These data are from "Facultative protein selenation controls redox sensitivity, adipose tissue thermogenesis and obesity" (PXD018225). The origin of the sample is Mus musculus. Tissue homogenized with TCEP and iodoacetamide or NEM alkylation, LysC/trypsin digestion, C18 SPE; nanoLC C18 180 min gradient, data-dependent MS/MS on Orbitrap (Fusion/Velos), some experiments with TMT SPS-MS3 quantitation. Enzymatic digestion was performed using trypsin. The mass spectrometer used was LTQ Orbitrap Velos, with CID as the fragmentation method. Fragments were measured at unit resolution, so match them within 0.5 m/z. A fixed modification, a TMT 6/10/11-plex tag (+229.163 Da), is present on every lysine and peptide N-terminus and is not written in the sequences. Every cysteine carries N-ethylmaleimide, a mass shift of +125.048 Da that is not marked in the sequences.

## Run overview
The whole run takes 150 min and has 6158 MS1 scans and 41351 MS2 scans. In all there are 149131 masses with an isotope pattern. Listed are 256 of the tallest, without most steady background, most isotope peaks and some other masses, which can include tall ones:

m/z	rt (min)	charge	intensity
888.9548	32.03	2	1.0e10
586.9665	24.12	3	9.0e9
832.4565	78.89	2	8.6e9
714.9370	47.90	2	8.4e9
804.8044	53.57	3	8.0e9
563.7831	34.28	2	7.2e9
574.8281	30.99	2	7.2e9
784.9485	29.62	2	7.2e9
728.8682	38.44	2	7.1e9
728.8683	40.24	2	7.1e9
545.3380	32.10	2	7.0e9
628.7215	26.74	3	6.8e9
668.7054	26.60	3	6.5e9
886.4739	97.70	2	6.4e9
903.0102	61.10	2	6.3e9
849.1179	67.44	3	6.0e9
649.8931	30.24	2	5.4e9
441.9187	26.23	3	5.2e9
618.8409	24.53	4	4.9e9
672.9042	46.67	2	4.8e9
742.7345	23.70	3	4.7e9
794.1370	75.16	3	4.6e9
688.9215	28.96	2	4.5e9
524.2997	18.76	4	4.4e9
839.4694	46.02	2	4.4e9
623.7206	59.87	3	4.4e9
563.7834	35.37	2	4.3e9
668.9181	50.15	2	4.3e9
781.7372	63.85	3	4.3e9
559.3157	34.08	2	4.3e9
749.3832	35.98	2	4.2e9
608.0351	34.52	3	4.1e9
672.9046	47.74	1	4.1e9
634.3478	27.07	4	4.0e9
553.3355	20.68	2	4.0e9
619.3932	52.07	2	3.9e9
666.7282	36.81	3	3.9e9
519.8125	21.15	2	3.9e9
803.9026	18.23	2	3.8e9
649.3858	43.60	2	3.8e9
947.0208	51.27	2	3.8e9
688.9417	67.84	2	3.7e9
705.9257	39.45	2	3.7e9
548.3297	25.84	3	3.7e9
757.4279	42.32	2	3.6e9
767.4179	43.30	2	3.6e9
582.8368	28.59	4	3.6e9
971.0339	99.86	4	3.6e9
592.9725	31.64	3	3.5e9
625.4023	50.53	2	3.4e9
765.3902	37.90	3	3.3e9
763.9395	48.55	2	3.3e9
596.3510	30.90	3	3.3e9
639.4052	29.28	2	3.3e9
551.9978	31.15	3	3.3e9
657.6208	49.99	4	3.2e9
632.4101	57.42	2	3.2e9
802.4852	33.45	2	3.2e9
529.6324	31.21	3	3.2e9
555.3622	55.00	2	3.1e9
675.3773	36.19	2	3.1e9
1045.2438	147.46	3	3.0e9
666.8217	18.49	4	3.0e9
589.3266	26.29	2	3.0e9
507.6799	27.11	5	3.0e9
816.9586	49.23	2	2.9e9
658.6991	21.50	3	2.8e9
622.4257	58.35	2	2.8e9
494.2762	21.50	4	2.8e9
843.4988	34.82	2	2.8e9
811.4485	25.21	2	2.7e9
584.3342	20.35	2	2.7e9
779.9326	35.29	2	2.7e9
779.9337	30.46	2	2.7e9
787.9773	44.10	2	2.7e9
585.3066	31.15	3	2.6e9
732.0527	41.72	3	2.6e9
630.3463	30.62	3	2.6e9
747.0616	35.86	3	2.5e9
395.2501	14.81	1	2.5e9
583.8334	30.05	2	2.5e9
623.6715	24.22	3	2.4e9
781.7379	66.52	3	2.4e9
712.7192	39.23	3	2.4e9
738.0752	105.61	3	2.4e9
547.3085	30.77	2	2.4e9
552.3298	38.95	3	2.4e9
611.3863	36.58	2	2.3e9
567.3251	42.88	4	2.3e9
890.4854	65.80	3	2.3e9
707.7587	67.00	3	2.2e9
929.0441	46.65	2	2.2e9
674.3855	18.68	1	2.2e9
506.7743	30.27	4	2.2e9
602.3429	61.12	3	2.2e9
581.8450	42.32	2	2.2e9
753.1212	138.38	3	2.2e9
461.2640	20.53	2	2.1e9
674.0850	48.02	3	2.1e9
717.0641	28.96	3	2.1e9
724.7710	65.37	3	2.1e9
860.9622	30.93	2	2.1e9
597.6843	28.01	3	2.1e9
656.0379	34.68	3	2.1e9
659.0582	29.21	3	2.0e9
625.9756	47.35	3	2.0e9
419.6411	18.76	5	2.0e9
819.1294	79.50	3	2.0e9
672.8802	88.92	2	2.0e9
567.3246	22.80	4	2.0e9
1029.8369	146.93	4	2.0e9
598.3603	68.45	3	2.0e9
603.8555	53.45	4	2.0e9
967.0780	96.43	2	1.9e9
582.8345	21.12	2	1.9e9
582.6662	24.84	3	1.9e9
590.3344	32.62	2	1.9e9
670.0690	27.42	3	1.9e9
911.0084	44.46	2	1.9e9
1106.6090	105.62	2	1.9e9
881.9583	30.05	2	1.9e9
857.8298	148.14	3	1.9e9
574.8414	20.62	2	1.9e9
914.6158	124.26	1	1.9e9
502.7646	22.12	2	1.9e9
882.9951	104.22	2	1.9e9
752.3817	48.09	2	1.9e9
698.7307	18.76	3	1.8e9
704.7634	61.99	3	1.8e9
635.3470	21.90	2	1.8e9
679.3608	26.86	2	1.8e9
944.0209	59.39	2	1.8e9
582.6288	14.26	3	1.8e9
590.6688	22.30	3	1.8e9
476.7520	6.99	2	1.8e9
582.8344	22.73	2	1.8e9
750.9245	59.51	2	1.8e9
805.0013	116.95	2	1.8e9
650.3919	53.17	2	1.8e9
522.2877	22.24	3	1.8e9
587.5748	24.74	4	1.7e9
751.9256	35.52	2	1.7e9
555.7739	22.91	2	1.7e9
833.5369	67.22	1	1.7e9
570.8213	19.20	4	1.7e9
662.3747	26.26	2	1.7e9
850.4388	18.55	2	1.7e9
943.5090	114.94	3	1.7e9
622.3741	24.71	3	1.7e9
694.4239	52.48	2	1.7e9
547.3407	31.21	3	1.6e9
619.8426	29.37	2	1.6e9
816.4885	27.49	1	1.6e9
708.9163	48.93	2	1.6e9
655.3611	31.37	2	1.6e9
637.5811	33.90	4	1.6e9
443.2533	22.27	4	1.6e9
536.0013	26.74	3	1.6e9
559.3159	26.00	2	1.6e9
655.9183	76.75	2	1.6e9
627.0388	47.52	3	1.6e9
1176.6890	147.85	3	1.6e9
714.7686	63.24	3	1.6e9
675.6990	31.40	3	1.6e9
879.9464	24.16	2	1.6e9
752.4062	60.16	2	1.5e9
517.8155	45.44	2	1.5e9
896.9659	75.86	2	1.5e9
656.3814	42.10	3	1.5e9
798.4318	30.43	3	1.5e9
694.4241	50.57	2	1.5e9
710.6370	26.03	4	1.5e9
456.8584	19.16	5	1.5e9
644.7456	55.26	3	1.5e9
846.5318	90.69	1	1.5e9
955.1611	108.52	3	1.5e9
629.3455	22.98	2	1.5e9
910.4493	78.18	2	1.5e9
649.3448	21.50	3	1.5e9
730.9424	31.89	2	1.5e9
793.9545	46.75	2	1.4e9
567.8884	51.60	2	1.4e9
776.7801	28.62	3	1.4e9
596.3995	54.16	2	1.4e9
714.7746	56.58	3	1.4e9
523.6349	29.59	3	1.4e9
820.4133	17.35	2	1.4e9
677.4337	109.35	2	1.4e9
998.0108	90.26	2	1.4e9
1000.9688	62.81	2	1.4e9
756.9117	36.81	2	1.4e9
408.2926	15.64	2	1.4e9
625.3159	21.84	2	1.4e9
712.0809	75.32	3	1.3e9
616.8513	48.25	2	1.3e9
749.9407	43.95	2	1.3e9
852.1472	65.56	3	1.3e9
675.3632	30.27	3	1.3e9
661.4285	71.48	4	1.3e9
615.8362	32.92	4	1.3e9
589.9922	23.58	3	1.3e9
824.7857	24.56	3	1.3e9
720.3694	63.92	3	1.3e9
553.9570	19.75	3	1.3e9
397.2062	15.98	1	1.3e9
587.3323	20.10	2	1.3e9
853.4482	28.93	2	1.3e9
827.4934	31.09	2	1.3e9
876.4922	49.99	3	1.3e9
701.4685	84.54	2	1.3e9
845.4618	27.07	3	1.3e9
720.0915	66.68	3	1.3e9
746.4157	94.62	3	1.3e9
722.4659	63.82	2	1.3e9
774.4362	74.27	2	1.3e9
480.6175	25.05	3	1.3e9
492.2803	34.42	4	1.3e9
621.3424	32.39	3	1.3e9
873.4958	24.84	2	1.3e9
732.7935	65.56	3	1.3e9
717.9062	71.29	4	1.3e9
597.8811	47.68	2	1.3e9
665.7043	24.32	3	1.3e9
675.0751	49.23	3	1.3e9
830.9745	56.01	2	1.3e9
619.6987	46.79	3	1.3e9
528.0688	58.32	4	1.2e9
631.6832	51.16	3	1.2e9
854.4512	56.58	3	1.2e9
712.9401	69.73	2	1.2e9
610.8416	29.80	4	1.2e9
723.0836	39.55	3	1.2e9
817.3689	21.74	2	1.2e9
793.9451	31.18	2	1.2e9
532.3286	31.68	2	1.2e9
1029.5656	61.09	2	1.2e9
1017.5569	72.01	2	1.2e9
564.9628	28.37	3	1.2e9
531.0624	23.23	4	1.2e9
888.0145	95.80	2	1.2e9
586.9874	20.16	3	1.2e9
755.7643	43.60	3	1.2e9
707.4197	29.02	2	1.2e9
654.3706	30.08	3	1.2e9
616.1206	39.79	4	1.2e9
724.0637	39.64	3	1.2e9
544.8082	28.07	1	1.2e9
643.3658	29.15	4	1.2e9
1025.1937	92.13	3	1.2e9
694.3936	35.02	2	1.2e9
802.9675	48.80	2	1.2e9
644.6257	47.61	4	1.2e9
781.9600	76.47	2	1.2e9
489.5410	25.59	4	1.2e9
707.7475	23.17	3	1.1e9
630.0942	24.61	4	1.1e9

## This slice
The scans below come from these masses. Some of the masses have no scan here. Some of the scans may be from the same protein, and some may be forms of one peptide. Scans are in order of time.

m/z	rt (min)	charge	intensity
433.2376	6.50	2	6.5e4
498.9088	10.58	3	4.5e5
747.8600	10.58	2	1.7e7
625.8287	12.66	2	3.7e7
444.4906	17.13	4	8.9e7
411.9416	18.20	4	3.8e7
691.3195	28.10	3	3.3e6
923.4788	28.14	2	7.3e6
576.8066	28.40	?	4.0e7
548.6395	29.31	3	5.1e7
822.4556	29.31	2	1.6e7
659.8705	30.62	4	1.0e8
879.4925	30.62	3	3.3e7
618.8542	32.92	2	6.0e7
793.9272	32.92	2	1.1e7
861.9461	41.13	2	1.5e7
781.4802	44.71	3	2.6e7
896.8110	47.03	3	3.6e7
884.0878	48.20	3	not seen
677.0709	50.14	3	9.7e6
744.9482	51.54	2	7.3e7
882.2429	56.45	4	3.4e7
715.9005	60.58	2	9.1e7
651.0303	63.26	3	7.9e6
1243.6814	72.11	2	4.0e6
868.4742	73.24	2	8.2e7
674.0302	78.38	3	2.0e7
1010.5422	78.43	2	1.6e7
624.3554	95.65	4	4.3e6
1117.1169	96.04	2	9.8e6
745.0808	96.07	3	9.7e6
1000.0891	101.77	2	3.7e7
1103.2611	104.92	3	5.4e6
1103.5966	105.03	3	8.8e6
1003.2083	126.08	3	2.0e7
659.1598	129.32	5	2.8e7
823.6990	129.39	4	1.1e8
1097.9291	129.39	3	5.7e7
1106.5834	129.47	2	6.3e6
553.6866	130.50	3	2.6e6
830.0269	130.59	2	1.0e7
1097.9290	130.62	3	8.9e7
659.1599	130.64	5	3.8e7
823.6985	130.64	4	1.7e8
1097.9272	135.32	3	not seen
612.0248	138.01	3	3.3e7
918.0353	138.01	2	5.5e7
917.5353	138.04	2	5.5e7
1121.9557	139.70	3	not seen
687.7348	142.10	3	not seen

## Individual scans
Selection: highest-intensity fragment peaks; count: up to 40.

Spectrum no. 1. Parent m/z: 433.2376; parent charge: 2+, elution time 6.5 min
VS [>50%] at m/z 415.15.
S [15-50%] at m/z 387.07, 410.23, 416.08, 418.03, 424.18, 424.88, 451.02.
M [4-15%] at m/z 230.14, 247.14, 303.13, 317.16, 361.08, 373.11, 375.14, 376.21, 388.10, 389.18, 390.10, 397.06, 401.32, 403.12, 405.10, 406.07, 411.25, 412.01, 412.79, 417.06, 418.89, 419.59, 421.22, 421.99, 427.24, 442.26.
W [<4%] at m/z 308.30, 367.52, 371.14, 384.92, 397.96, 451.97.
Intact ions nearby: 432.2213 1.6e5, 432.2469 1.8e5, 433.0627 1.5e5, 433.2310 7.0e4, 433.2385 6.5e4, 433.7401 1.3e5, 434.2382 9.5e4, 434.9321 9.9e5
Rank 1: unknown

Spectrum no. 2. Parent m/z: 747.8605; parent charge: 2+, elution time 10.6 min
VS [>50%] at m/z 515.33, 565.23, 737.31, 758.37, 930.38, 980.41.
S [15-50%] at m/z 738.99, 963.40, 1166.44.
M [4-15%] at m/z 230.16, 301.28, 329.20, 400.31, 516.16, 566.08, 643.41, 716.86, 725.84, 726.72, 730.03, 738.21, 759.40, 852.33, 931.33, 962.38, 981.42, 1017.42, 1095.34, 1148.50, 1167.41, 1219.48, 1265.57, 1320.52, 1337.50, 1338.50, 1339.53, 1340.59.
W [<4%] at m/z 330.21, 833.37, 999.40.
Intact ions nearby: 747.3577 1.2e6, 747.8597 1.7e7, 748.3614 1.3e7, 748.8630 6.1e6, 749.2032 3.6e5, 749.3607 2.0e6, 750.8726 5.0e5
Rank 1: VADQDGDSMATR, 0.99
Source protein: Reticulocalbin-3 (Rcn3, Q8BH97)
Fragment ions: a1 at 301.28, b1 at 329.20, b2 at 400.31, b3 at 515.33, b3 iso1 at 516.16, y5 at 565.23, y5 iso1 at 566.08, b4 at 643.41, y7 at 737.31, y7 iso1 at 738.21, prec-H2O++ at 738.99, b5 at 758.37, b5 iso1 at 759.40, y8 at 852.33, b7 at 930.38, b7 iso1 at 931.33, y9-H2O at 962.38, y9-NH3 at 963.40, y9 at 980.41, y9 iso1 at 981.42, b8-H2O at 999.40, b8 at 1017.42, y10 at 1095.34, b9 at 1148.50, y11 at 1166.44, y11 iso1 at 1167.41, b10 at 1219.48, b11 at 1320.52

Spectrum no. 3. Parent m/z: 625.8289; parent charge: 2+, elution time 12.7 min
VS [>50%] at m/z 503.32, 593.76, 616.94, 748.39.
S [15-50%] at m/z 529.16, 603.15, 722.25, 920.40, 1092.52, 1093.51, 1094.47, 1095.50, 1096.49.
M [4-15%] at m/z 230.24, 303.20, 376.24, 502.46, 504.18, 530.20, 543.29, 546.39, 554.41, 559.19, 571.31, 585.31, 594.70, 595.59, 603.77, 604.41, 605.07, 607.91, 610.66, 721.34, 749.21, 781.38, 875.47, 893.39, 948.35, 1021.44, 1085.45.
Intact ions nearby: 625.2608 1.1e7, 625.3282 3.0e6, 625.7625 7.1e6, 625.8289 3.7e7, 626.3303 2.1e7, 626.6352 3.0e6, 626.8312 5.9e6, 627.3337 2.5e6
Rank 1: TGDGSCK, 0.90
Source protein: Stearoyl-CoA desaturase 2 (Scd2, P13011)
Fragment ions: a1 at 303.20, y1 at 376.24, b3 at 503.32, b3 iso1 at 504.18, y2 at 604.41, prec-H2O++ at 616.94, y4 at 748.39, y4 iso1 at 749.21, b6 at 875.47, y6 at 920.40

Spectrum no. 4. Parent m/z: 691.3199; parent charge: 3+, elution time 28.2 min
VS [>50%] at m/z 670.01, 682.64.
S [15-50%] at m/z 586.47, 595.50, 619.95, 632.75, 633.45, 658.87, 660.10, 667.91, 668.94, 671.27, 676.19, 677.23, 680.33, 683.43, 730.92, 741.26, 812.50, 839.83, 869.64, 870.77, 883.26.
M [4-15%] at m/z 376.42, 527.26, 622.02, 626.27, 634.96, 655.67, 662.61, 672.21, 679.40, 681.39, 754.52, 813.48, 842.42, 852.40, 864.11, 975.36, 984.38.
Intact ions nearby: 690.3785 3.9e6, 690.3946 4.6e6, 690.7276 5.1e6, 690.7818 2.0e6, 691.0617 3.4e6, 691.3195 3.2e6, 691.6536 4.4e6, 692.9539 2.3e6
Rank 1: DSCSCLTAADVHSAGR, 0.99
Source protein: Tyrosine-protein kinase receptor UFO (Axl, Q00993)
Fragment ions: y5 at 527.26, y6 at 626.27, y7 at 741.26, y9 at 883.26, b5 at 975.36, y10 at 984.38

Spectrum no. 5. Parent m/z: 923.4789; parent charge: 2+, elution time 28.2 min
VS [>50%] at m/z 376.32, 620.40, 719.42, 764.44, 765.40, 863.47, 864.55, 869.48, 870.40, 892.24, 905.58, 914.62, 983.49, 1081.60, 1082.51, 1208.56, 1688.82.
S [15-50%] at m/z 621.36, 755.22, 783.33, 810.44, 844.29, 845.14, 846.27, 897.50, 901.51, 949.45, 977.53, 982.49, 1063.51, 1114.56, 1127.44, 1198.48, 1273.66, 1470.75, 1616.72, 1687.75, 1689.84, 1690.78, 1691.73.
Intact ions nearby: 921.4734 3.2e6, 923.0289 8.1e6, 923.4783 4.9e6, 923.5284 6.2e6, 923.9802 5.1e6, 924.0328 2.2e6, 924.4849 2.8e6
Rank 1: DCPLNTEAASNK, 0.99
Source protein: AP-1 complex subunit beta-1 (Ap1b1, O35643)
Fragment ions: y1 at 376.32, y5 at 719.42, b4 at 783.33, b5 at 897.50, prec-H2O++ at 914.62, y7 at 949.45, y8 at 1063.51, b7 at 1127.44, b8 at 1198.48, y10 at 1273.66, b11 at 1470.75

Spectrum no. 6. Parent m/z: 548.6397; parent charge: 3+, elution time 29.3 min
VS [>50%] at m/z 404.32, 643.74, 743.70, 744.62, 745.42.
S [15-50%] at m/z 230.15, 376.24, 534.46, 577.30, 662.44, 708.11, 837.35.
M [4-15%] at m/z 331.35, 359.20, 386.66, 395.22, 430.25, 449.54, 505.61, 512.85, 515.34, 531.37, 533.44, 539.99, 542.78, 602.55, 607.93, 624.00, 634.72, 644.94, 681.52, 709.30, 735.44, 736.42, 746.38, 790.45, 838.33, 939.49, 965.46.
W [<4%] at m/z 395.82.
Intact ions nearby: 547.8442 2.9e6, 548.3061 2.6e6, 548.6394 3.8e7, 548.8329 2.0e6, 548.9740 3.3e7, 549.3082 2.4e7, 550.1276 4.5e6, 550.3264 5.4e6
Rank 1: EAFMEQFRK, 0.99
Source protein: Tubulin gamma-1 chain (Tubg1, P83887)
Fragment ions: y1 at 376.24, y4++ at 404.32, b2 at 430.25, y2-NH3 at 515.34, y6++ at 534.46, b3 at 577.30, y7++ at 607.93, y8++ at 643.74, y3-NH3 at 662.44, y4-NH3 at 790.45, b5 at 837.35, b5 iso1 at 838.33, b6 at 965.46

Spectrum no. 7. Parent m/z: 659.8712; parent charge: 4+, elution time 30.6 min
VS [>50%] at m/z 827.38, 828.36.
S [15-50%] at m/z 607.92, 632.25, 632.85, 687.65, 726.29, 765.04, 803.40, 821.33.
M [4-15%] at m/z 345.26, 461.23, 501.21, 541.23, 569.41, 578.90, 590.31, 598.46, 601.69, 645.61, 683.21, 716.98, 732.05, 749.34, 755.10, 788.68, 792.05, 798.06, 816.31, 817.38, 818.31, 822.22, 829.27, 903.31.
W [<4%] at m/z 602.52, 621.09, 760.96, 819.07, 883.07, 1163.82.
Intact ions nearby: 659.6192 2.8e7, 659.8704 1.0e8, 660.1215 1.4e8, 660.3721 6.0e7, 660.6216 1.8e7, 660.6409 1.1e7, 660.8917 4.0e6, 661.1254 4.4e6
Rank 1: DVAKEFDKLSPEESQAR, 0.99
Source protein: Reticulocalbin-3 (Rcn3, Q8BH97)
Fragment ions: b1 at 345.26, y4 at 461.23, b5++ at 501.21, b8+++ at 541.23, b9+++ at 578.90, y5 at 590.31, b10+++ at 607.92, b7++ at 632.25, b12+++ at 683.21, y10++ at 687.65, b13+++ or y15-NH3+++ at 726.29, y16+++ at 765.04, b15+++ at 798.06, y7 at 816.31, y7 iso1 at 817.38, y13++ at 883.07, y8 at 903.31

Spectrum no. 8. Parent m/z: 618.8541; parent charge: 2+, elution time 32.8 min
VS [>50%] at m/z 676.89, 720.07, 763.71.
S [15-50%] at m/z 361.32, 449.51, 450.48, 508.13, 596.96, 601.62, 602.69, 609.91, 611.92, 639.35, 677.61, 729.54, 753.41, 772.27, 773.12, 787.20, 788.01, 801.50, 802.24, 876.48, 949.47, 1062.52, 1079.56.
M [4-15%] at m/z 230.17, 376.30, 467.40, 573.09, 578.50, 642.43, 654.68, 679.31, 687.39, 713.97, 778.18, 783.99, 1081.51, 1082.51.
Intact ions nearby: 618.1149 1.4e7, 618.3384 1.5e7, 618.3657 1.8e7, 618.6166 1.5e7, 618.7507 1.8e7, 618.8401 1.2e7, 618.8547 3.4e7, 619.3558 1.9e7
Rank 1: MFSGTPVIR, 0.99
Source protein: Growth arrest-specific protein 6 (Gas6, Q61592)
Fragment ions: b1 at 361.32, y4-NH3 at 467.40, b2 at 508.13, prec-H2O++ at 609.91, y6 at 642.43, y7 at 729.54, b5 at 753.41, y8 at 876.48, b7 at 949.47, b8 at 1062.52

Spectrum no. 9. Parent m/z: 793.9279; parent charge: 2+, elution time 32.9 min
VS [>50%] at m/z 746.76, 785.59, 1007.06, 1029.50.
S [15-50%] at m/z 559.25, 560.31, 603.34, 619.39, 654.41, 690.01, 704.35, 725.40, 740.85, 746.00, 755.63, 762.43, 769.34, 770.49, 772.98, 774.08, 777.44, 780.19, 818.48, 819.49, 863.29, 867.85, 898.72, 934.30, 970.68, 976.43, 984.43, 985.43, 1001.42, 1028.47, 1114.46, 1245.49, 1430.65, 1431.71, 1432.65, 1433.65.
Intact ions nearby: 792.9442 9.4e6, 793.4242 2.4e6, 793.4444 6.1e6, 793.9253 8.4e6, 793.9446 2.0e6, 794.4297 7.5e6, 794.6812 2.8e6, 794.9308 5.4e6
Rank 1: LMETNPIPEASR, 0.90
Source protein: Potassium voltage-gated channel subfamily B member 1 (Kcnb1, Q03717)
Fragment ions: y5 at 559.25, b3 at 603.34, b4 at 704.35, y7 at 769.34, b5 at 818.48, y9 at 984.43, b7 at 1028.47

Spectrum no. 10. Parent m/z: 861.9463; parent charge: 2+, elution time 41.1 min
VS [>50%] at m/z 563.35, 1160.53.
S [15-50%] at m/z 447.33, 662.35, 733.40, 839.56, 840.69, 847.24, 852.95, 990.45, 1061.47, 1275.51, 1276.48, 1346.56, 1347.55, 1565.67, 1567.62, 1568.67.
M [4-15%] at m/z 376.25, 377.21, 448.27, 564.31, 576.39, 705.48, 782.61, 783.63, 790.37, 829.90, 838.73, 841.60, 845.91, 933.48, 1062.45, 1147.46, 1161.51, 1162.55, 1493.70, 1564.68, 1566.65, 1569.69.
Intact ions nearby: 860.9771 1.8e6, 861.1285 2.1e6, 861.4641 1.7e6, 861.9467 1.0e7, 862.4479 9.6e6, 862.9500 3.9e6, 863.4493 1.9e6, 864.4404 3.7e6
Rank 1: FADVAGCEEAK, 0.99
Source protein: Mitochondrial inner membrane m-AAA protease component AFG3L1 (Afg3l1, Q920A7)
Fragment ions: y1 at 376.25, b1 at 377.21, y2 at 447.33, b2 at 448.27, b3 at 563.35, b3 iso1 at 564.31, y3 at 576.39, b4 at 662.35, y4 at 705.48, b5 at 733.40, b6 at 790.37, prec-H2O++ at 852.95, y5 at 933.48, y6 at 990.45, y7 at 1061.47, y7 iso1 at 1062.45, b8 at 1147.46, y8 at 1160.53, y8 iso1 at 1161.51, y9 at 1275.51, b9 at 1276.48, y10 at 1346.56, b10 at 1347.55

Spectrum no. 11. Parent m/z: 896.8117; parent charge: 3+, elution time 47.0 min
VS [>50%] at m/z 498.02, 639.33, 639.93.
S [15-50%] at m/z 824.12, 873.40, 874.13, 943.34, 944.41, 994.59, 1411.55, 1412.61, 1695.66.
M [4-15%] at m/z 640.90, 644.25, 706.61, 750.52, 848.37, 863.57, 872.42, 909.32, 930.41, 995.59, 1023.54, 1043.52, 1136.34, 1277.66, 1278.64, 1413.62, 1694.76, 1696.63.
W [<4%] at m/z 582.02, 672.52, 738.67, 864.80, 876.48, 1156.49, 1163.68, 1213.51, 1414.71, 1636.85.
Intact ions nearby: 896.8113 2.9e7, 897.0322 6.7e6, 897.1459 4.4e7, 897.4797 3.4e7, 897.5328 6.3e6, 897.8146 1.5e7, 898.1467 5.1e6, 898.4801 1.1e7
Rank 1: ARPVILDPADPTGNVAGGNPEGWR, 0.90
Source protein: 2'-5'-oligoadenylate synthase 1A (Oas1a, P11928)
Fragment ions: b7++ at 498.02, b9++ at 582.02, b10++ at 639.33, y5 at 644.25, y14++ at 706.61, b14++ at 824.12, y17++ at 848.37, y8 at 872.42, b15++ at 873.40, y9 at 943.34, y9 iso1 at 944.41, b7 at 994.59, b7 iso1 at 995.59, b19++ at 1023.54, b21++ at 1136.34, y11 at 1156.49, y12 at 1213.51, b10 at 1277.66, b10 iso1 at 1278.64, y14 at 1411.55, y14 iso1 at 1412.61, y17 at 1694.76, y17 iso1 at 1695.66

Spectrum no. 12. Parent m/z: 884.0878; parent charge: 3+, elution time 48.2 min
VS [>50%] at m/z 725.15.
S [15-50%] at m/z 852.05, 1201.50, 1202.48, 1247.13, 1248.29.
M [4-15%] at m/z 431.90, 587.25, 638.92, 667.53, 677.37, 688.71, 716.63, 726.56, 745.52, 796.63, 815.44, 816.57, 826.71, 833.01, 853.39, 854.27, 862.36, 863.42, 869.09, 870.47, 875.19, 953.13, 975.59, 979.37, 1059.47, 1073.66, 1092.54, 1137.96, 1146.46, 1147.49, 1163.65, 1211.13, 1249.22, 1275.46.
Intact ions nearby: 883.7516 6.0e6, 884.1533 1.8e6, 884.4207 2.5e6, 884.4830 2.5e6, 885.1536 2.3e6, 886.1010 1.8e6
Rank 1: EEAREVFENDPETEYFYPR with an M+1 precursor, 0.50
Source protein: Growth arrest-specific protein 6 (Gas6, Q61592), if the peptide is right
Fragment ions: b9++ at 667.53, b10++ at 725.15, y5 at 745.52, b14++ at 953.13, y7 at 975.59, y9 at 1201.50, y9 iso1 at 1202.48

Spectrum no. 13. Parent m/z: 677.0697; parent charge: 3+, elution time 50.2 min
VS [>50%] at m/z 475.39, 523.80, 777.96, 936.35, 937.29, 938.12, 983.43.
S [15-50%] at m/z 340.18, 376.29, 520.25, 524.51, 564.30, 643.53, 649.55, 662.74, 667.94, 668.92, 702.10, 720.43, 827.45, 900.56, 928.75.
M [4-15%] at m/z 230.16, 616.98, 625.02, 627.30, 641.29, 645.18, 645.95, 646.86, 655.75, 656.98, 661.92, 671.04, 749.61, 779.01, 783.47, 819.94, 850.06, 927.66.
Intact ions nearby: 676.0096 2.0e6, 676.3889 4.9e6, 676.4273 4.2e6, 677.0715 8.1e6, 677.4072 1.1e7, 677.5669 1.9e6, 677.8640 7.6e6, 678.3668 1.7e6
Rank 1: SFYGIADKVDVK, 0.99
Source protein: Alpha-1,6-mannosyl-glycoprotein 2-beta-N-acetylglucosaminyltransferase (Mgat2, Q921V5)
Fragment ions: y1 at 376.29, y2 at 475.39, y5++ at 523.80, y7++ at 616.98, b3 at 627.30, b8-H2O++ at 661.92, y9++ at 702.10, b9++ at 720.43, b10++ at 777.96, y10++ at 783.47, b11++ at 827.45, b7 at 983.43

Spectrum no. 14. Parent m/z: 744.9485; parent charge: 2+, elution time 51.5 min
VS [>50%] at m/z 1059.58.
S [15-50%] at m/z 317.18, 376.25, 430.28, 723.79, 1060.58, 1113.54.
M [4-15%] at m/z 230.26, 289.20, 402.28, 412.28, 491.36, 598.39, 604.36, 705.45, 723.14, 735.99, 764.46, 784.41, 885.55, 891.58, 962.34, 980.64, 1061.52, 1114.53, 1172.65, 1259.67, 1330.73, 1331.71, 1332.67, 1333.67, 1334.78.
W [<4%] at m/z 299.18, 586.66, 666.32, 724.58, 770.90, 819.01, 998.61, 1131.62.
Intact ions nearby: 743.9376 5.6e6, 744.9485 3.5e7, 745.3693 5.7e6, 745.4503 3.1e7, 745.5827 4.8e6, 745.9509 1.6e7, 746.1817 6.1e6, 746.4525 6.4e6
Rank 1: SIPAWTLDK, 0.99
Source protein: 2'-5'-oligoadenylate synthase 1A (Oas1a, P11928)
Fragment ions: a1 at 289.20, b1 at 317.18, y1 at 376.25, a2 at 402.28, b2-H2O at 412.28, b2 at 430.28, y2 at 491.36, b4 at 598.39, y3 at 604.36, y4 at 705.45, prec-H2O++ at 735.99, b5 at 784.41, b6 at 885.55, y5 at 891.58, b7-H2O at 980.64, b7 at 998.61, y7 at 1059.58, y7 iso1 at 1060.58, b8 at 1113.54, b8 iso1 at 1114.53, y8 at 1172.65

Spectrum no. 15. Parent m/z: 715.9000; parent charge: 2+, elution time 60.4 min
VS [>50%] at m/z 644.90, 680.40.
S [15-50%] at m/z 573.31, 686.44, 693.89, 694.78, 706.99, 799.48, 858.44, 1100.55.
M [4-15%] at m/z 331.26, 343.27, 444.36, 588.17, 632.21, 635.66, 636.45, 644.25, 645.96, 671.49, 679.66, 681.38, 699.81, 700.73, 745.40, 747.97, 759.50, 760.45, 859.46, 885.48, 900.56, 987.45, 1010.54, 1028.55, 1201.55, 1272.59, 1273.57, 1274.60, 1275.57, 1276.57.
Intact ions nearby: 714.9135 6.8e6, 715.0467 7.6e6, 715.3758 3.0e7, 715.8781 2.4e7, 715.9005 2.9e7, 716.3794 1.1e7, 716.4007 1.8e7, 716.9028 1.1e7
Rank 1: TLELLTQCR, 0.99
Source protein: Mitochondrial inner membrane m-AAA protease component AFG3L1 (Afg3l1, Q920A7)
Fragment ions: b1 at 331.26, b2 at 444.36, b3 at 573.31, y4 at 632.21, b4 at 686.44, prec-H2O++ at 706.99, y5 at 745.40, b5 at 799.48, y6 at 858.44, y6 iso1 at 859.46, b6 at 900.56, y7 at 987.45, b7-H2O at 1010.54, b7 at 1028.55, y8 at 1100.55

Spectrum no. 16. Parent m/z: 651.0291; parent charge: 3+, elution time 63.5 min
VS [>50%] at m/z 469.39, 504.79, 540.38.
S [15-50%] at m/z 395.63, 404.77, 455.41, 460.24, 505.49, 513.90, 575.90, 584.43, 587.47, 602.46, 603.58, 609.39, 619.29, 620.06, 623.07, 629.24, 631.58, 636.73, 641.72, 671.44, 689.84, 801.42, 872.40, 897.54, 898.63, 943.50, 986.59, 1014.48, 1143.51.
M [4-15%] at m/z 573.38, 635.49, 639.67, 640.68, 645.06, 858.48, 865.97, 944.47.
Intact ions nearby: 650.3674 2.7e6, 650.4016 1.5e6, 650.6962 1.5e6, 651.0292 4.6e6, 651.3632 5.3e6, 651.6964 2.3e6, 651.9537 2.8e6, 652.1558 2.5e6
Rank 1: LQISHEAAACITALR, 0.99
Source protein: ATP-dependent RNA helicase A (Dhx9, E9QNN1)
Fragment ions: b5++ at 404.77, y4 at 460.24, b6++ at 469.39, b7++ at 504.79, b8++ at 540.38, y5 at 573.38, b9++ at 575.90, b3 at 584.43, y11++ at 640.68, prec-H2O+++ at 645.06, b4 at 671.44, b10++ at 689.84, y6 at 801.42, y7 at 872.40, y8 at 943.50, y8 iso1 at 944.47, y9 at 1014.48, y10 at 1143.51

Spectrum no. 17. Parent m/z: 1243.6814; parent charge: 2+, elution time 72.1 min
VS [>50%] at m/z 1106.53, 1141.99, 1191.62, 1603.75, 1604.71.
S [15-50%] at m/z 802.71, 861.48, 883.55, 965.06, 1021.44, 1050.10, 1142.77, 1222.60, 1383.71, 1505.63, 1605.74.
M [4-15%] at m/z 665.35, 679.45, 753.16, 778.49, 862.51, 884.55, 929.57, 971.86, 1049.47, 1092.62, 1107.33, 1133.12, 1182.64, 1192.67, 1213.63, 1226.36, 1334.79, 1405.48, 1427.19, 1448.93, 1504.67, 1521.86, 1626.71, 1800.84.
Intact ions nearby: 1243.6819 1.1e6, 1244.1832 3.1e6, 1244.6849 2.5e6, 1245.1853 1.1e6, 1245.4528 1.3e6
Rank 1: GPGHSPVPSQTTEVPVGALGIAVS, 0.90
Source protein: Interleukin-4 receptor subunit alpha (Il4r, P16382)
Fragment ions: b5 at 665.35, b12-H2O++ at 679.45, b13++ at 753.16, b14++ at 802.71, b7 at 861.48, b7 iso1 at 862.51, y10 at 883.55, y10 iso1 at 884.55, b19++ at 1021.44, b21++ at 1106.53, b22++ at 1141.99, b23++ at 1191.62, b13 at 1504.67, b14 at 1603.75

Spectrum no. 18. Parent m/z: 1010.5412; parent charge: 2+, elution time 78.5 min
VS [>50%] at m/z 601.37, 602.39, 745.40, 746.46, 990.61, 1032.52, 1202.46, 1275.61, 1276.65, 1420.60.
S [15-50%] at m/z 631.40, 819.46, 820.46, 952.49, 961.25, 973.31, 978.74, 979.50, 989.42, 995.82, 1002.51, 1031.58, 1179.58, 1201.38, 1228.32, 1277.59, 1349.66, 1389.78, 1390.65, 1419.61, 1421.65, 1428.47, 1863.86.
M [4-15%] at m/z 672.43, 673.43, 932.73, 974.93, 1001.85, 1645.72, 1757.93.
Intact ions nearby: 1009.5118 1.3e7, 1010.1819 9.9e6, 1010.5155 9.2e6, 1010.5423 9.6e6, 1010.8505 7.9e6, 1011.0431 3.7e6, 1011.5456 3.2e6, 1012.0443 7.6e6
Rank 1: QSWNPFPDFAPQK, 0.99
Source protein: Zinc fingers and homeoboxes protein 1 (Zhx1, P70121)
Fragment ions: y3 at 601.37, y3 iso1 at 602.39, b3 at 631.40, y4 at 672.43, b4 at 745.40, y5 at 819.46, b6 at 989.42, prec-NH3++ at 1002.51, y7 at 1031.58, y9 at 1275.61, y10 at 1389.78, y10 iso1 at 1390.65, b10 at 1419.61, y12-NH3 at 1645.72

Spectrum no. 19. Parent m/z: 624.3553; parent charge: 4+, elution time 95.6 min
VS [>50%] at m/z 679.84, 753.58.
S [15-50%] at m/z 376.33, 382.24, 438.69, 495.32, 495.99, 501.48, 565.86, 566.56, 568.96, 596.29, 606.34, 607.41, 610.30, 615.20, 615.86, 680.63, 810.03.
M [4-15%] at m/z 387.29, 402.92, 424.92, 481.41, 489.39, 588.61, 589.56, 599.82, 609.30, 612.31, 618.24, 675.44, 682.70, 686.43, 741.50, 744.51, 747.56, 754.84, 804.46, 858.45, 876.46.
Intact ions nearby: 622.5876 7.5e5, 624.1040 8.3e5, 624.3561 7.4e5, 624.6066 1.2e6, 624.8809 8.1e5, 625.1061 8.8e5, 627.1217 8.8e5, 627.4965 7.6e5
Rank 1: HAPCILFIDEIDAIGRK, 0.99
Source protein: Mitochondrial inner membrane m-AAA protease component AFG3L1 (Afg3l1, Q920A7)
Fragment ions: y1 at 376.33, b5++ or b2 at 438.69, b6++ at 495.32, b7++ at 568.96, y10++ at 679.84, b10++ at 747.56, y11++ at 753.58, y12++ at 810.03, b5 at 876.46

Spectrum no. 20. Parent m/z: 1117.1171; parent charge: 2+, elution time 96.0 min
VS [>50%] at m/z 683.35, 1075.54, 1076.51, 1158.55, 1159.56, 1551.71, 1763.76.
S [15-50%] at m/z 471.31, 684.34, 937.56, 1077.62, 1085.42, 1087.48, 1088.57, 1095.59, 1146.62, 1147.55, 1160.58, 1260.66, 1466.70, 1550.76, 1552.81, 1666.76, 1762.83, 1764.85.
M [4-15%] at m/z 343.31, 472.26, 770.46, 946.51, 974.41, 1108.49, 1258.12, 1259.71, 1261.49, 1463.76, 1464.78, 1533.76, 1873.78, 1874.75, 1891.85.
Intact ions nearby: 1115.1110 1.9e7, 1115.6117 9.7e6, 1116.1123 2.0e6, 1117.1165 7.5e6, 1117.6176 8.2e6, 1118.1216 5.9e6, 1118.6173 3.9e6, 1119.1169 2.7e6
Rank 1: LQPDSGFLAPGFTLQTVGR, 0.90
Source protein: A disintegrin and metalloproteinase with thrombospondin motifs 1 (Adamts1, P97857)
Fragment ions: b1 at 343.31, b2 at 471.31, b2 iso1 at 472.26, b4 at 683.35, b4 iso1 at 684.34, b5 at 770.46, a7 at 946.51, b7 at 974.41, y10 at 1075.54, b8 at 1087.48, b8 iso1 at 1088.57, y11 at 1146.62, y11 iso1 at 1147.55, b9 at 1158.55, b9 iso1 at 1159.56, y12 at 1259.71, y14 at 1463.76, y15-NH3 at 1533.76, y15 at 1550.76, y17 at 1762.83

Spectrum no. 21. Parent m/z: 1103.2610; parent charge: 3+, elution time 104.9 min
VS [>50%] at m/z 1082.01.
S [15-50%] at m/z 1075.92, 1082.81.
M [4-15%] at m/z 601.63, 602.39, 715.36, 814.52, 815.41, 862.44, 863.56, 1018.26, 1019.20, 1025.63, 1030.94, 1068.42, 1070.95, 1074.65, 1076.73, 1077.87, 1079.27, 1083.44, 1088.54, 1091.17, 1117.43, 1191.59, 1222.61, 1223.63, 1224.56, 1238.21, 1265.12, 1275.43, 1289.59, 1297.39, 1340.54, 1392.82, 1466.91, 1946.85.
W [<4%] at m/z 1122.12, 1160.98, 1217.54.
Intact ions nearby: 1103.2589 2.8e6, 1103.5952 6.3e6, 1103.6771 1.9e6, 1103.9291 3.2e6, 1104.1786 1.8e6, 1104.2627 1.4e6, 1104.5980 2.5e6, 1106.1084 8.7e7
Rank 1: DVSALFPDVVNCM(+15.99)QTDNLELKK, 0.90
Source protein: AP-1 complex subunit beta-1 (Ap1b1, O35643)
Fragment ions: b4 at 602.39, b5 at 715.36, b6 at 862.44, b6 iso1 at 863.56, y13++ at 1068.42, b8 at 1074.65, y5 at 1088.54, y14++ at 1117.43, b19-H2O++ at 1222.61, y16++ at 1223.63, y17++ at 1297.39, b21++ at 1466.91

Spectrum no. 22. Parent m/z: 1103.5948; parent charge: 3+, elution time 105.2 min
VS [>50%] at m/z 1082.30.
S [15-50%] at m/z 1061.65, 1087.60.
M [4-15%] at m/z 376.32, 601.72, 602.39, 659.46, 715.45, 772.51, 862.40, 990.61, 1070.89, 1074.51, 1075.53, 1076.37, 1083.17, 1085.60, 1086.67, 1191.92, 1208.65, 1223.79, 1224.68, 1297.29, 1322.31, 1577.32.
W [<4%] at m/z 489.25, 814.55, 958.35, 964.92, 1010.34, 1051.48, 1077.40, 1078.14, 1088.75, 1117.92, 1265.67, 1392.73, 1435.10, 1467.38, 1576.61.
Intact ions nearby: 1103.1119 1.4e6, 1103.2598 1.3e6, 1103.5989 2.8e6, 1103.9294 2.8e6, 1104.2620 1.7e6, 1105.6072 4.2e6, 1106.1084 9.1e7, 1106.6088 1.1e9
Rank 1: DVSALFPDVVNCM(+15.99)QTDNLELKK with an M+1 precursor, 0.85
Source protein: AP-1 complex subunit beta-1 (Ap1b1, O35643)
Fragment ions: y1 at 376.32, b4 at 602.39, y7++ at 659.46, b5 at 715.45, b6 at 862.40, b8 at 1074.51, y14++ at 1117.92, y16++ at 1223.79, y17++ at 1297.29

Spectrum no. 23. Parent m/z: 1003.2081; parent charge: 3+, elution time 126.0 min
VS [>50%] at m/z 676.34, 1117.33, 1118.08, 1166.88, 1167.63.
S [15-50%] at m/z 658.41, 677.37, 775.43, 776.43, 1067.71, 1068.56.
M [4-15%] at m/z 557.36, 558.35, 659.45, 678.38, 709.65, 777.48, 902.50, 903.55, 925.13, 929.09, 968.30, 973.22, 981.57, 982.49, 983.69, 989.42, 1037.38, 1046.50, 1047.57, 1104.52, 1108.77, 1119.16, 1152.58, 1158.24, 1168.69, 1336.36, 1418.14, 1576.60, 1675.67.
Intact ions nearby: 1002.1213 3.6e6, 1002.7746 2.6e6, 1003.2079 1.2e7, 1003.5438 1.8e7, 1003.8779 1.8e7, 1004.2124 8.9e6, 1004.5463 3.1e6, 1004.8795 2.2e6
Rank 1: TILTPFSGPPTSQADLDYVVPQIYR, 0.90
Source protein: GPI ethanolamine phosphate transferase 3, catalytic subunit (Pigo, Q9JJI6)
Fragment ions: b3 at 557.36, b3 iso1 at 558.35, b4 at 658.41, b4 iso1 at 659.45, y5 at 676.34, y6 at 775.43, b6 at 902.50, b6 iso1 at 903.55, y17++ at 981.57, b7 at 989.42, b8 at 1046.50, b18++ at 1067.71, b19++ at 1117.33, y20-H2O++ at 1118.08, y9 at 1152.58, b20++ at 1166.88

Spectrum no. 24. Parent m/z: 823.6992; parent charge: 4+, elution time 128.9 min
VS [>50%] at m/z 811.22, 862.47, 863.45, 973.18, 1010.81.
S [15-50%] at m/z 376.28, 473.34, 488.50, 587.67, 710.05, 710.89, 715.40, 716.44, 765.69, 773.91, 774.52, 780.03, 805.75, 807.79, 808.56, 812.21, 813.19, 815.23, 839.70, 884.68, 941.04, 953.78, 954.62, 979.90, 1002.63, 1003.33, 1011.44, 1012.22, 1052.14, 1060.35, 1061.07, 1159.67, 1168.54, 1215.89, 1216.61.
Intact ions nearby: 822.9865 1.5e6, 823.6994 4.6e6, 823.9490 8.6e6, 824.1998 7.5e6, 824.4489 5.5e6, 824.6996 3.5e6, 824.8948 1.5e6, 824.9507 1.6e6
Against scan 21, the neutral mass is about 15.99 Da lighter. Recurring here: scan 21's b5 and b6. Moved by the same mass, divided by the ion's charge: that scan's y13++ to 1060.35, y16++ to 1215.89.
Rank 1: DVSALFPDVVNCMQTDNLELKK, 0.90
Source protein: AP-1 complex subunit beta-1 (Ap1b1, O35643)
Fragment ions: y1 at 376.28, y4++ at 488.50, y8++ at 710.05, b5 at 715.40, b5 iso1 at 716.44, y9++ at 773.91, b12++ at 807.79, y10++ at 839.70, b6 at 862.47, b6 iso1 at 863.45, y11++ at 953.78, y12++ at 1010.81, y13++ at 1060.35, y16++ at 1215.89

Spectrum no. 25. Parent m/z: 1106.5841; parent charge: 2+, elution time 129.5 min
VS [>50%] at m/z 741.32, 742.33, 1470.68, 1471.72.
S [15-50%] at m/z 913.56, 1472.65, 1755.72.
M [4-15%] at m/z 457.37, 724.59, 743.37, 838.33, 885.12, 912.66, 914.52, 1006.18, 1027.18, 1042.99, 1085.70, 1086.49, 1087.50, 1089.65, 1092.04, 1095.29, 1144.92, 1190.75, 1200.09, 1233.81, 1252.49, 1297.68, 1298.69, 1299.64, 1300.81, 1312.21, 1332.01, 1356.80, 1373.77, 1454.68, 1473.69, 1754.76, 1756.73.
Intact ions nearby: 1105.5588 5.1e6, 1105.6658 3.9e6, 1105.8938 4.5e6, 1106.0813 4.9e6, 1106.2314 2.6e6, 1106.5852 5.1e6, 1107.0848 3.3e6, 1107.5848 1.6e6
Rank 1: NIPNGLQEFLDPLCQR with an M+1 precursor, 0.60
Source protein: Afadin (Afdn, Q9QZQ1), if the peptide is right
Fragment ions: b2 at 457.37, y5 at 741.32, y5 iso1 at 742.33, y10 at 1373.77, b11 at 1470.68, y14 at 1754.76

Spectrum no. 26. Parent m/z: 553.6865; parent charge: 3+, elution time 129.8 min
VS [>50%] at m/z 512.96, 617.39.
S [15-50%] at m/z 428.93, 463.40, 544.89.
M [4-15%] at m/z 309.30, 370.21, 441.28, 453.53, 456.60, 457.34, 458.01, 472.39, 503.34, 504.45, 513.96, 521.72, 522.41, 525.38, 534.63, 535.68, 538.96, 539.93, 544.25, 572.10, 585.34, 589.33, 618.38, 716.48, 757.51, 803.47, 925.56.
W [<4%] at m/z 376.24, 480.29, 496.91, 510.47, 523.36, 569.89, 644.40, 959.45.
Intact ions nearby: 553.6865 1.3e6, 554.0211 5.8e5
Rank 1: ISITLVSVPFVVR, 0.90
Source protein: Protein FAM210B, mitochondrial (Fam210b, Q9D8B6)
Fragment ions: y5++ at 309.30, b6++ at 428.93, b7-H2O++ at 463.40, b7++ at 472.39, y4-NH3 at 503.34, b8-H2O++ at 512.96, b8++ at 521.72, b3-H2O at 525.38, y5 at 617.39, y5 iso1 at 618.38, b4 at 644.40, y6 at 716.48, b5 at 757.51, y7 at 803.47, b7-H2O at 925.56

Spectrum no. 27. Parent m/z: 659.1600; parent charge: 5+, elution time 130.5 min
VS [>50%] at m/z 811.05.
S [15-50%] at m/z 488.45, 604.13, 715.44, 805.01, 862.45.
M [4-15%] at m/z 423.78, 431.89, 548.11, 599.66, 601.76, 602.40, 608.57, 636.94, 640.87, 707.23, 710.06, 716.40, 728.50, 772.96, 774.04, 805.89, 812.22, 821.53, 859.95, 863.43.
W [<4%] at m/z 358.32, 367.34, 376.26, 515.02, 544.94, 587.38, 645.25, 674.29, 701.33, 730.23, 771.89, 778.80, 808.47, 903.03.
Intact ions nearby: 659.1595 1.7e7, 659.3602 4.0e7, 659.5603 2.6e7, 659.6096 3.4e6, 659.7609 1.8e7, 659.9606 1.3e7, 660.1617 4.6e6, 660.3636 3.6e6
Same neutral mass as scan 24, in a different charge state, but 2 min later. The peaks in common include scan 24's b5, b6, y1, y4++, y8++ and y9++.
Rank 1: DVSALFPDVVNCMQTDNLELKK, 0.99
Source protein: AP-1 complex subunit beta-1 (Ap1b1, O35643)
Fragment ions: y1 at 376.26, b6++ at 431.89, y4++ at 488.45, b4 at 602.40, y8++ at 710.06, b5 at 715.44, b5 iso1 at 716.40, y9++ at 774.04, y16+++ at 811.05, b6 at 862.45, b6 iso1 at 863.43

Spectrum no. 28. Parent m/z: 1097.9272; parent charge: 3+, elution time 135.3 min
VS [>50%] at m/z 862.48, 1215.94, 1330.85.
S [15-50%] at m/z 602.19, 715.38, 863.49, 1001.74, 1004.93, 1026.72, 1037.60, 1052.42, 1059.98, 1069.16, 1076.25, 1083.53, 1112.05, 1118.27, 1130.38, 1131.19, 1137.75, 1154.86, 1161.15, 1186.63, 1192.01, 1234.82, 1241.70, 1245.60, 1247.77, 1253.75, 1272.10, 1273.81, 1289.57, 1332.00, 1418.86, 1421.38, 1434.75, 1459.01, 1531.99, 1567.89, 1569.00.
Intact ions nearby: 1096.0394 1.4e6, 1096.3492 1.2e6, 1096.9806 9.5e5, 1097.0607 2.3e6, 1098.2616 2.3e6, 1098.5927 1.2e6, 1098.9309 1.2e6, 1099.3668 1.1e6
The same neutral mass as scan 27, at another charge, but 5 min later. The peaks in common include scan 27's b4, b5 and b6.
Rank 1: DVSALFPDVVNCMQTDNLELKK, 0.90
Source protein: AP-1 complex subunit beta-1 (Ap1b1, O35643)
Fragment ions: b4 at 602.19, b5 at 715.38, b6 at 862.48, b6 iso1 at 863.49, y12-H2O++ at 1001.74, y13++ at 1059.98, y16++ at 1215.94, y17++ at 1289.57, y8 at 1418.86, b21++ at 1459.01

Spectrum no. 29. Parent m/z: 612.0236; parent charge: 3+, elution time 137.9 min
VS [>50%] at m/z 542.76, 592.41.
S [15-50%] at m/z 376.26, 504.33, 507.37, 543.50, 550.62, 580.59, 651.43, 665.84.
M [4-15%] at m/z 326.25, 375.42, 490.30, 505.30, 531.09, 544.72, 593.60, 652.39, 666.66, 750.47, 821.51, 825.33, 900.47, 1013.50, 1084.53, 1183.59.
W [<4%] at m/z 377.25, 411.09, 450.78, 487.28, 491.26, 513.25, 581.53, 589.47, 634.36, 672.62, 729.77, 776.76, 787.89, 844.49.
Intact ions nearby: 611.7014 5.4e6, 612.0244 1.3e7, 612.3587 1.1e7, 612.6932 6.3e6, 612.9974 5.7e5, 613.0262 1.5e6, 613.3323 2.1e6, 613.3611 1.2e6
Rank 1: CIESLIAVFQK, 0.99
Source protein: Protein S100-A11 (S100a11, P50543)
Fragment ions: y3++ at 326.25, y1 at 376.26, y1 iso1 at 377.25, b5++ at 450.78, y2-NH3 at 487.28, y2 at 504.33, y2 iso1 at 505.30, b6++ at 507.37, b7++ at 542.76, b8++ at 592.41, y3-NH3 at 634.36, y3 at 651.43, y3 iso1 at 652.39, b9++ at 665.84, y4 at 750.47, y5 at 821.51, b5 at 900.47, b6 at 1013.50, b7 at 1084.53, b8 at 1183.59

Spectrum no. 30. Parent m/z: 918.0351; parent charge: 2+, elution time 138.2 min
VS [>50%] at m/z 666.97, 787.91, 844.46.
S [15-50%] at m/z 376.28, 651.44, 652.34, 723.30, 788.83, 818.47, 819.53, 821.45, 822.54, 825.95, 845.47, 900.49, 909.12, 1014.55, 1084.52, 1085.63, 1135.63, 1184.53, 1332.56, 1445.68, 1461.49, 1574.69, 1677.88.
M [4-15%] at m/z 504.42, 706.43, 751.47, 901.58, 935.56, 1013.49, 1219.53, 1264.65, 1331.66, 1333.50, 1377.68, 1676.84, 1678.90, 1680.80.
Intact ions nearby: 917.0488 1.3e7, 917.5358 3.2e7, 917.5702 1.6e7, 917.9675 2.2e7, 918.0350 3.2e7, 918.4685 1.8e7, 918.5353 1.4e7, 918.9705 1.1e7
Relative to scan 29, the neutral mass is about 1.01 Da heavier. Shared peaks include scan 29's b5, b6, b7 and y1.
Rank 1: CIESLIAVFQ(+0.98)K, 0.70
Source protein: Protein S100-A11 (S100a11, P50543), if the peptide is right
Fragment ions: y1 at 376.28, y3 at 652.34, y4 at 751.47, b5 at 900.49, b5 iso1 at 901.58, prec-H2O++ at 909.12, y6 at 935.56, b6 at 1013.49, b7 at 1084.52, y8 at 1135.63, y9 at 1264.65, y10 at 1377.68

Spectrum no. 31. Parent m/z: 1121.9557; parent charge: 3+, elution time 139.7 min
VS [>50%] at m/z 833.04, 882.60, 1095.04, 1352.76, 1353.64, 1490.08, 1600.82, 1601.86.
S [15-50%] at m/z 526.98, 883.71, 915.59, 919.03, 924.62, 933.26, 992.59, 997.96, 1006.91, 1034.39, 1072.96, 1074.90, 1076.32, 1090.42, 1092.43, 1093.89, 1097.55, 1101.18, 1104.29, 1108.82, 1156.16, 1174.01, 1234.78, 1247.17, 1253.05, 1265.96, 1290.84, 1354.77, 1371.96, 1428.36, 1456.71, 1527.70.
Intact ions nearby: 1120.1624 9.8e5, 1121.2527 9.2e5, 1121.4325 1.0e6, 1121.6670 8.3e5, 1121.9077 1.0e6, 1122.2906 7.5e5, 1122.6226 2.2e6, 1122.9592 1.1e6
Rank 1: GVPGSIVNVSSMVAHVTFPNLITYSSTK, 0.90
Source protein: Carbonyl reductase [NADPH] 2 (Cbr2, P08074)
Fragment ions: b15++ at 833.04, b16++ at 882.60, y6 at 915.59, y14++ at 919.03, b17++ at 933.26, b18++ at 1006.91, b9-H2O at 1034.39, y18-H2O++ at 1104.29, y10 at 1352.76, y10 iso1 at 1353.64, b13 at 1456.71, y26++ at 1490.08, b14 at 1527.70, y12 at 1600.82, y12 iso1 at 1601.86

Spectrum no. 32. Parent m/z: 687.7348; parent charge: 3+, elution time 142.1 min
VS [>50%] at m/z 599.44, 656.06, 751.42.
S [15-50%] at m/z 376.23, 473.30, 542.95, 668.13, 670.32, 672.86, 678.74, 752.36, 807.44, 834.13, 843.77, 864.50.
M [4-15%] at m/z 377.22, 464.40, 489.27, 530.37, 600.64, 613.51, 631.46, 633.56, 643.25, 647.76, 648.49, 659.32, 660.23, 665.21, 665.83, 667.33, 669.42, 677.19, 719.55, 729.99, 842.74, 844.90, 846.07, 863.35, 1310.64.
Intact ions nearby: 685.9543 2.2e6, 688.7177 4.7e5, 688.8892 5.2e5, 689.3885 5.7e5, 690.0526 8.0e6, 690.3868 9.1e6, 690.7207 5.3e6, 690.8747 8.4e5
Rank 1: EGFPEPVVILPFMK, 0.90
Source protein: Tyrosine-protein kinase receptor UFO (Axl, Q00993)
Fragment ions: y1 at 376.23, y1 iso1 at 377.22, y2-H2O or y6++ at 489.27, b8++ at 542.95, b9++ at 599.44, b10++ at 656.06, b4 at 660.23, y4 at 751.42, y4 iso1 at 752.36, b13++ at 843.77, y5 at 864.50, b10 at 1310.64

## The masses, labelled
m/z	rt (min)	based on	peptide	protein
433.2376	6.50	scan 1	unknown	-
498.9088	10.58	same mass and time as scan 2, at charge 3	VADQDGDSMATR	Rcn3
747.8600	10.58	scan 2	VADQDGDSMATR	Rcn3
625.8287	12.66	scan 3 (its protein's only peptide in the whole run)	TGDGSCK	Scd2 (rests on one peptide)
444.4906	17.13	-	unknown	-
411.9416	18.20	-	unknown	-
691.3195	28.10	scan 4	DSCSCLTAADVHSAGR	Axl
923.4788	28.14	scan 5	DCPLNTEAASNK	Ap1b1
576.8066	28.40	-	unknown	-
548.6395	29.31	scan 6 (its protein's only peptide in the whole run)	EAFMEQFRK	Tubg1 (rests on one peptide)
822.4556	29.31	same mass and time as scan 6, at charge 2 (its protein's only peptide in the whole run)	EAFMEQFRK	Tubg1 (rests on one peptide)
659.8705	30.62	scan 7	DVAKEFDKLSPEESQAR	Rcn3
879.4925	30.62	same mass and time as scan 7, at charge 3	DVAKEFDKLSPEESQAR	Rcn3
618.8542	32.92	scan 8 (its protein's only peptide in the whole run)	MFSGTPVIR	Gas6 (rests on one peptide)
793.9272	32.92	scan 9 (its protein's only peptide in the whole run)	LMETNPIPEASR	Kcnb1 (rests on one peptide)
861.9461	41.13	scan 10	FADVAGCEEAK	Afg3l1
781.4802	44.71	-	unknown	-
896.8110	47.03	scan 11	ARPVILDPADPTGNVAGGNPEGWR	Oas1a
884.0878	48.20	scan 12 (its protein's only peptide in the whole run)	EEAREVFENDPETEYFYPR with an M+1 precursor (uncertain)	Gas6, if the peptide is right (rests on one peptide)
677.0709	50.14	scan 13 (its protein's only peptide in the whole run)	SFYGIADKVDVK	Mgat2 (rests on one peptide)
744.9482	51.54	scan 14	SIPAWTLDK	Oas1a
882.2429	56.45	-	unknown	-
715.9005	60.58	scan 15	TLELLTQCR	Afg3l1
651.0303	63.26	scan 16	LQISHEAAACITALR	Dhx9
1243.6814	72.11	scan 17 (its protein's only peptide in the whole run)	GPGHSPVPSQTTEVPVGALGIAVS	Il4r (rests on one peptide)
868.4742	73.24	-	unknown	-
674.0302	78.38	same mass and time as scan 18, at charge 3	QSWNPFPDFAPQK	Zhx1
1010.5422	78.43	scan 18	QSWNPFPDFAPQK	Zhx1
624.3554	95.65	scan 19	HAPCILFIDEIDAIGRK	Afg3l1
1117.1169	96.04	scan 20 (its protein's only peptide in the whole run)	LQPDSGFLAPGFTLQTVGR	Adamts1 (rests on one peptide)
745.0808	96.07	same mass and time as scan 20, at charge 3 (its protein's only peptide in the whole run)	LQPDSGFLAPGFTLQTVGR	Adamts1 (rests on one peptide)
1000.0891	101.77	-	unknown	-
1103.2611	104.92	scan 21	DVSALFPDVVNCM(+15.99)QTDNLELKK	Ap1b1
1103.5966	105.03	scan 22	DVSALFPDVVNCM(+15.99)QTDNLELKK with an M+1 precursor	Ap1b1
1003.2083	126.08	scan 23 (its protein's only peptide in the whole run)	TILTPFSGPPTSQADLDYVVPQIYR	Pigo (rests on one peptide)
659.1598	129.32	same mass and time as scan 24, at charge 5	DVSALFPDVVNCMQTDNLELKK	Ap1b1
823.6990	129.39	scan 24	DVSALFPDVVNCMQTDNLELKK	Ap1b1
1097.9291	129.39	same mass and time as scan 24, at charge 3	DVSALFPDVVNCMQTDNLELKK	Ap1b1
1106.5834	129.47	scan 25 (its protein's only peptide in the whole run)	NIPNGLQEFLDPLCQR with an M+1 precursor (uncertain)	Afdn, if the peptide is right (rests on one peptide)
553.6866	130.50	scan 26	ISITLVSVPFVVR	Fam210b
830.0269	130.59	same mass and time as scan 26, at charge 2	ISITLVSVPFVVR	Fam210b
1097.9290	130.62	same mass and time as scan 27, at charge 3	DVSALFPDVVNCMQTDNLELKK	Ap1b1
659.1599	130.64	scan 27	DVSALFPDVVNCMQTDNLELKK	Ap1b1
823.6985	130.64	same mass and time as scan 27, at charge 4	DVSALFPDVVNCMQTDNLELKK	Ap1b1
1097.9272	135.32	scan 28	DVSALFPDVVNCMQTDNLELKK	Ap1b1
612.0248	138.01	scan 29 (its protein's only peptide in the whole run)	CIESLIAVFQK	S100a11 (rests on one peptide)
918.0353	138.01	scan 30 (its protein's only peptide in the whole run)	CIESLIAVFQ(+0.98)K (uncertain)	S100a11, if the peptide is right (rests on one peptide)
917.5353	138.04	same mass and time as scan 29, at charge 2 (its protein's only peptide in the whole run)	CIESLIAVFQK	S100a11 (rests on one peptide)
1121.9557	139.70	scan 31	GVPGSIVNVSSMVAHVTFPNLITYSSTK	Cbr2
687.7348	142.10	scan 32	EGFPEPVVILPFMK	Axl

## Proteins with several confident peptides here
- Scans 2 and 7: 2 peptides of Reticulocalbin-3 (Rcn3, Q8BH97). These scans cover residues 63-79 and 174-185 of its 328 residues.
- Scans 4 and 32: 2 peptides of Tyrosine-protein kinase receptor UFO (Axl, Q00993). These scans cover residues 605-618 and 844-859 of its 888 residues.
- Scans 5, 21, 22, 24, 27 and 28: 2 peptides of AP-1 complex subunit beta-1 (Ap1b1, O35643). These scans cover residues 46-67 and 862-873 of its 943 residues.
- Scans 10, 15 and 19: 3 peptides of Mitochondrial inner membrane m-AAA protease component AFG3L1 (Afg3l1, Q920A7). These scans cover residues 299-309, 391-407 and 704-712 of its 789 residues.
- Scans 11 and 14: 2 peptides of 2'-5'-oligoadenylate synthase 1A (Oas1a, P11928). These scans cover residues 7-15 and 296-319 of its 367 residues.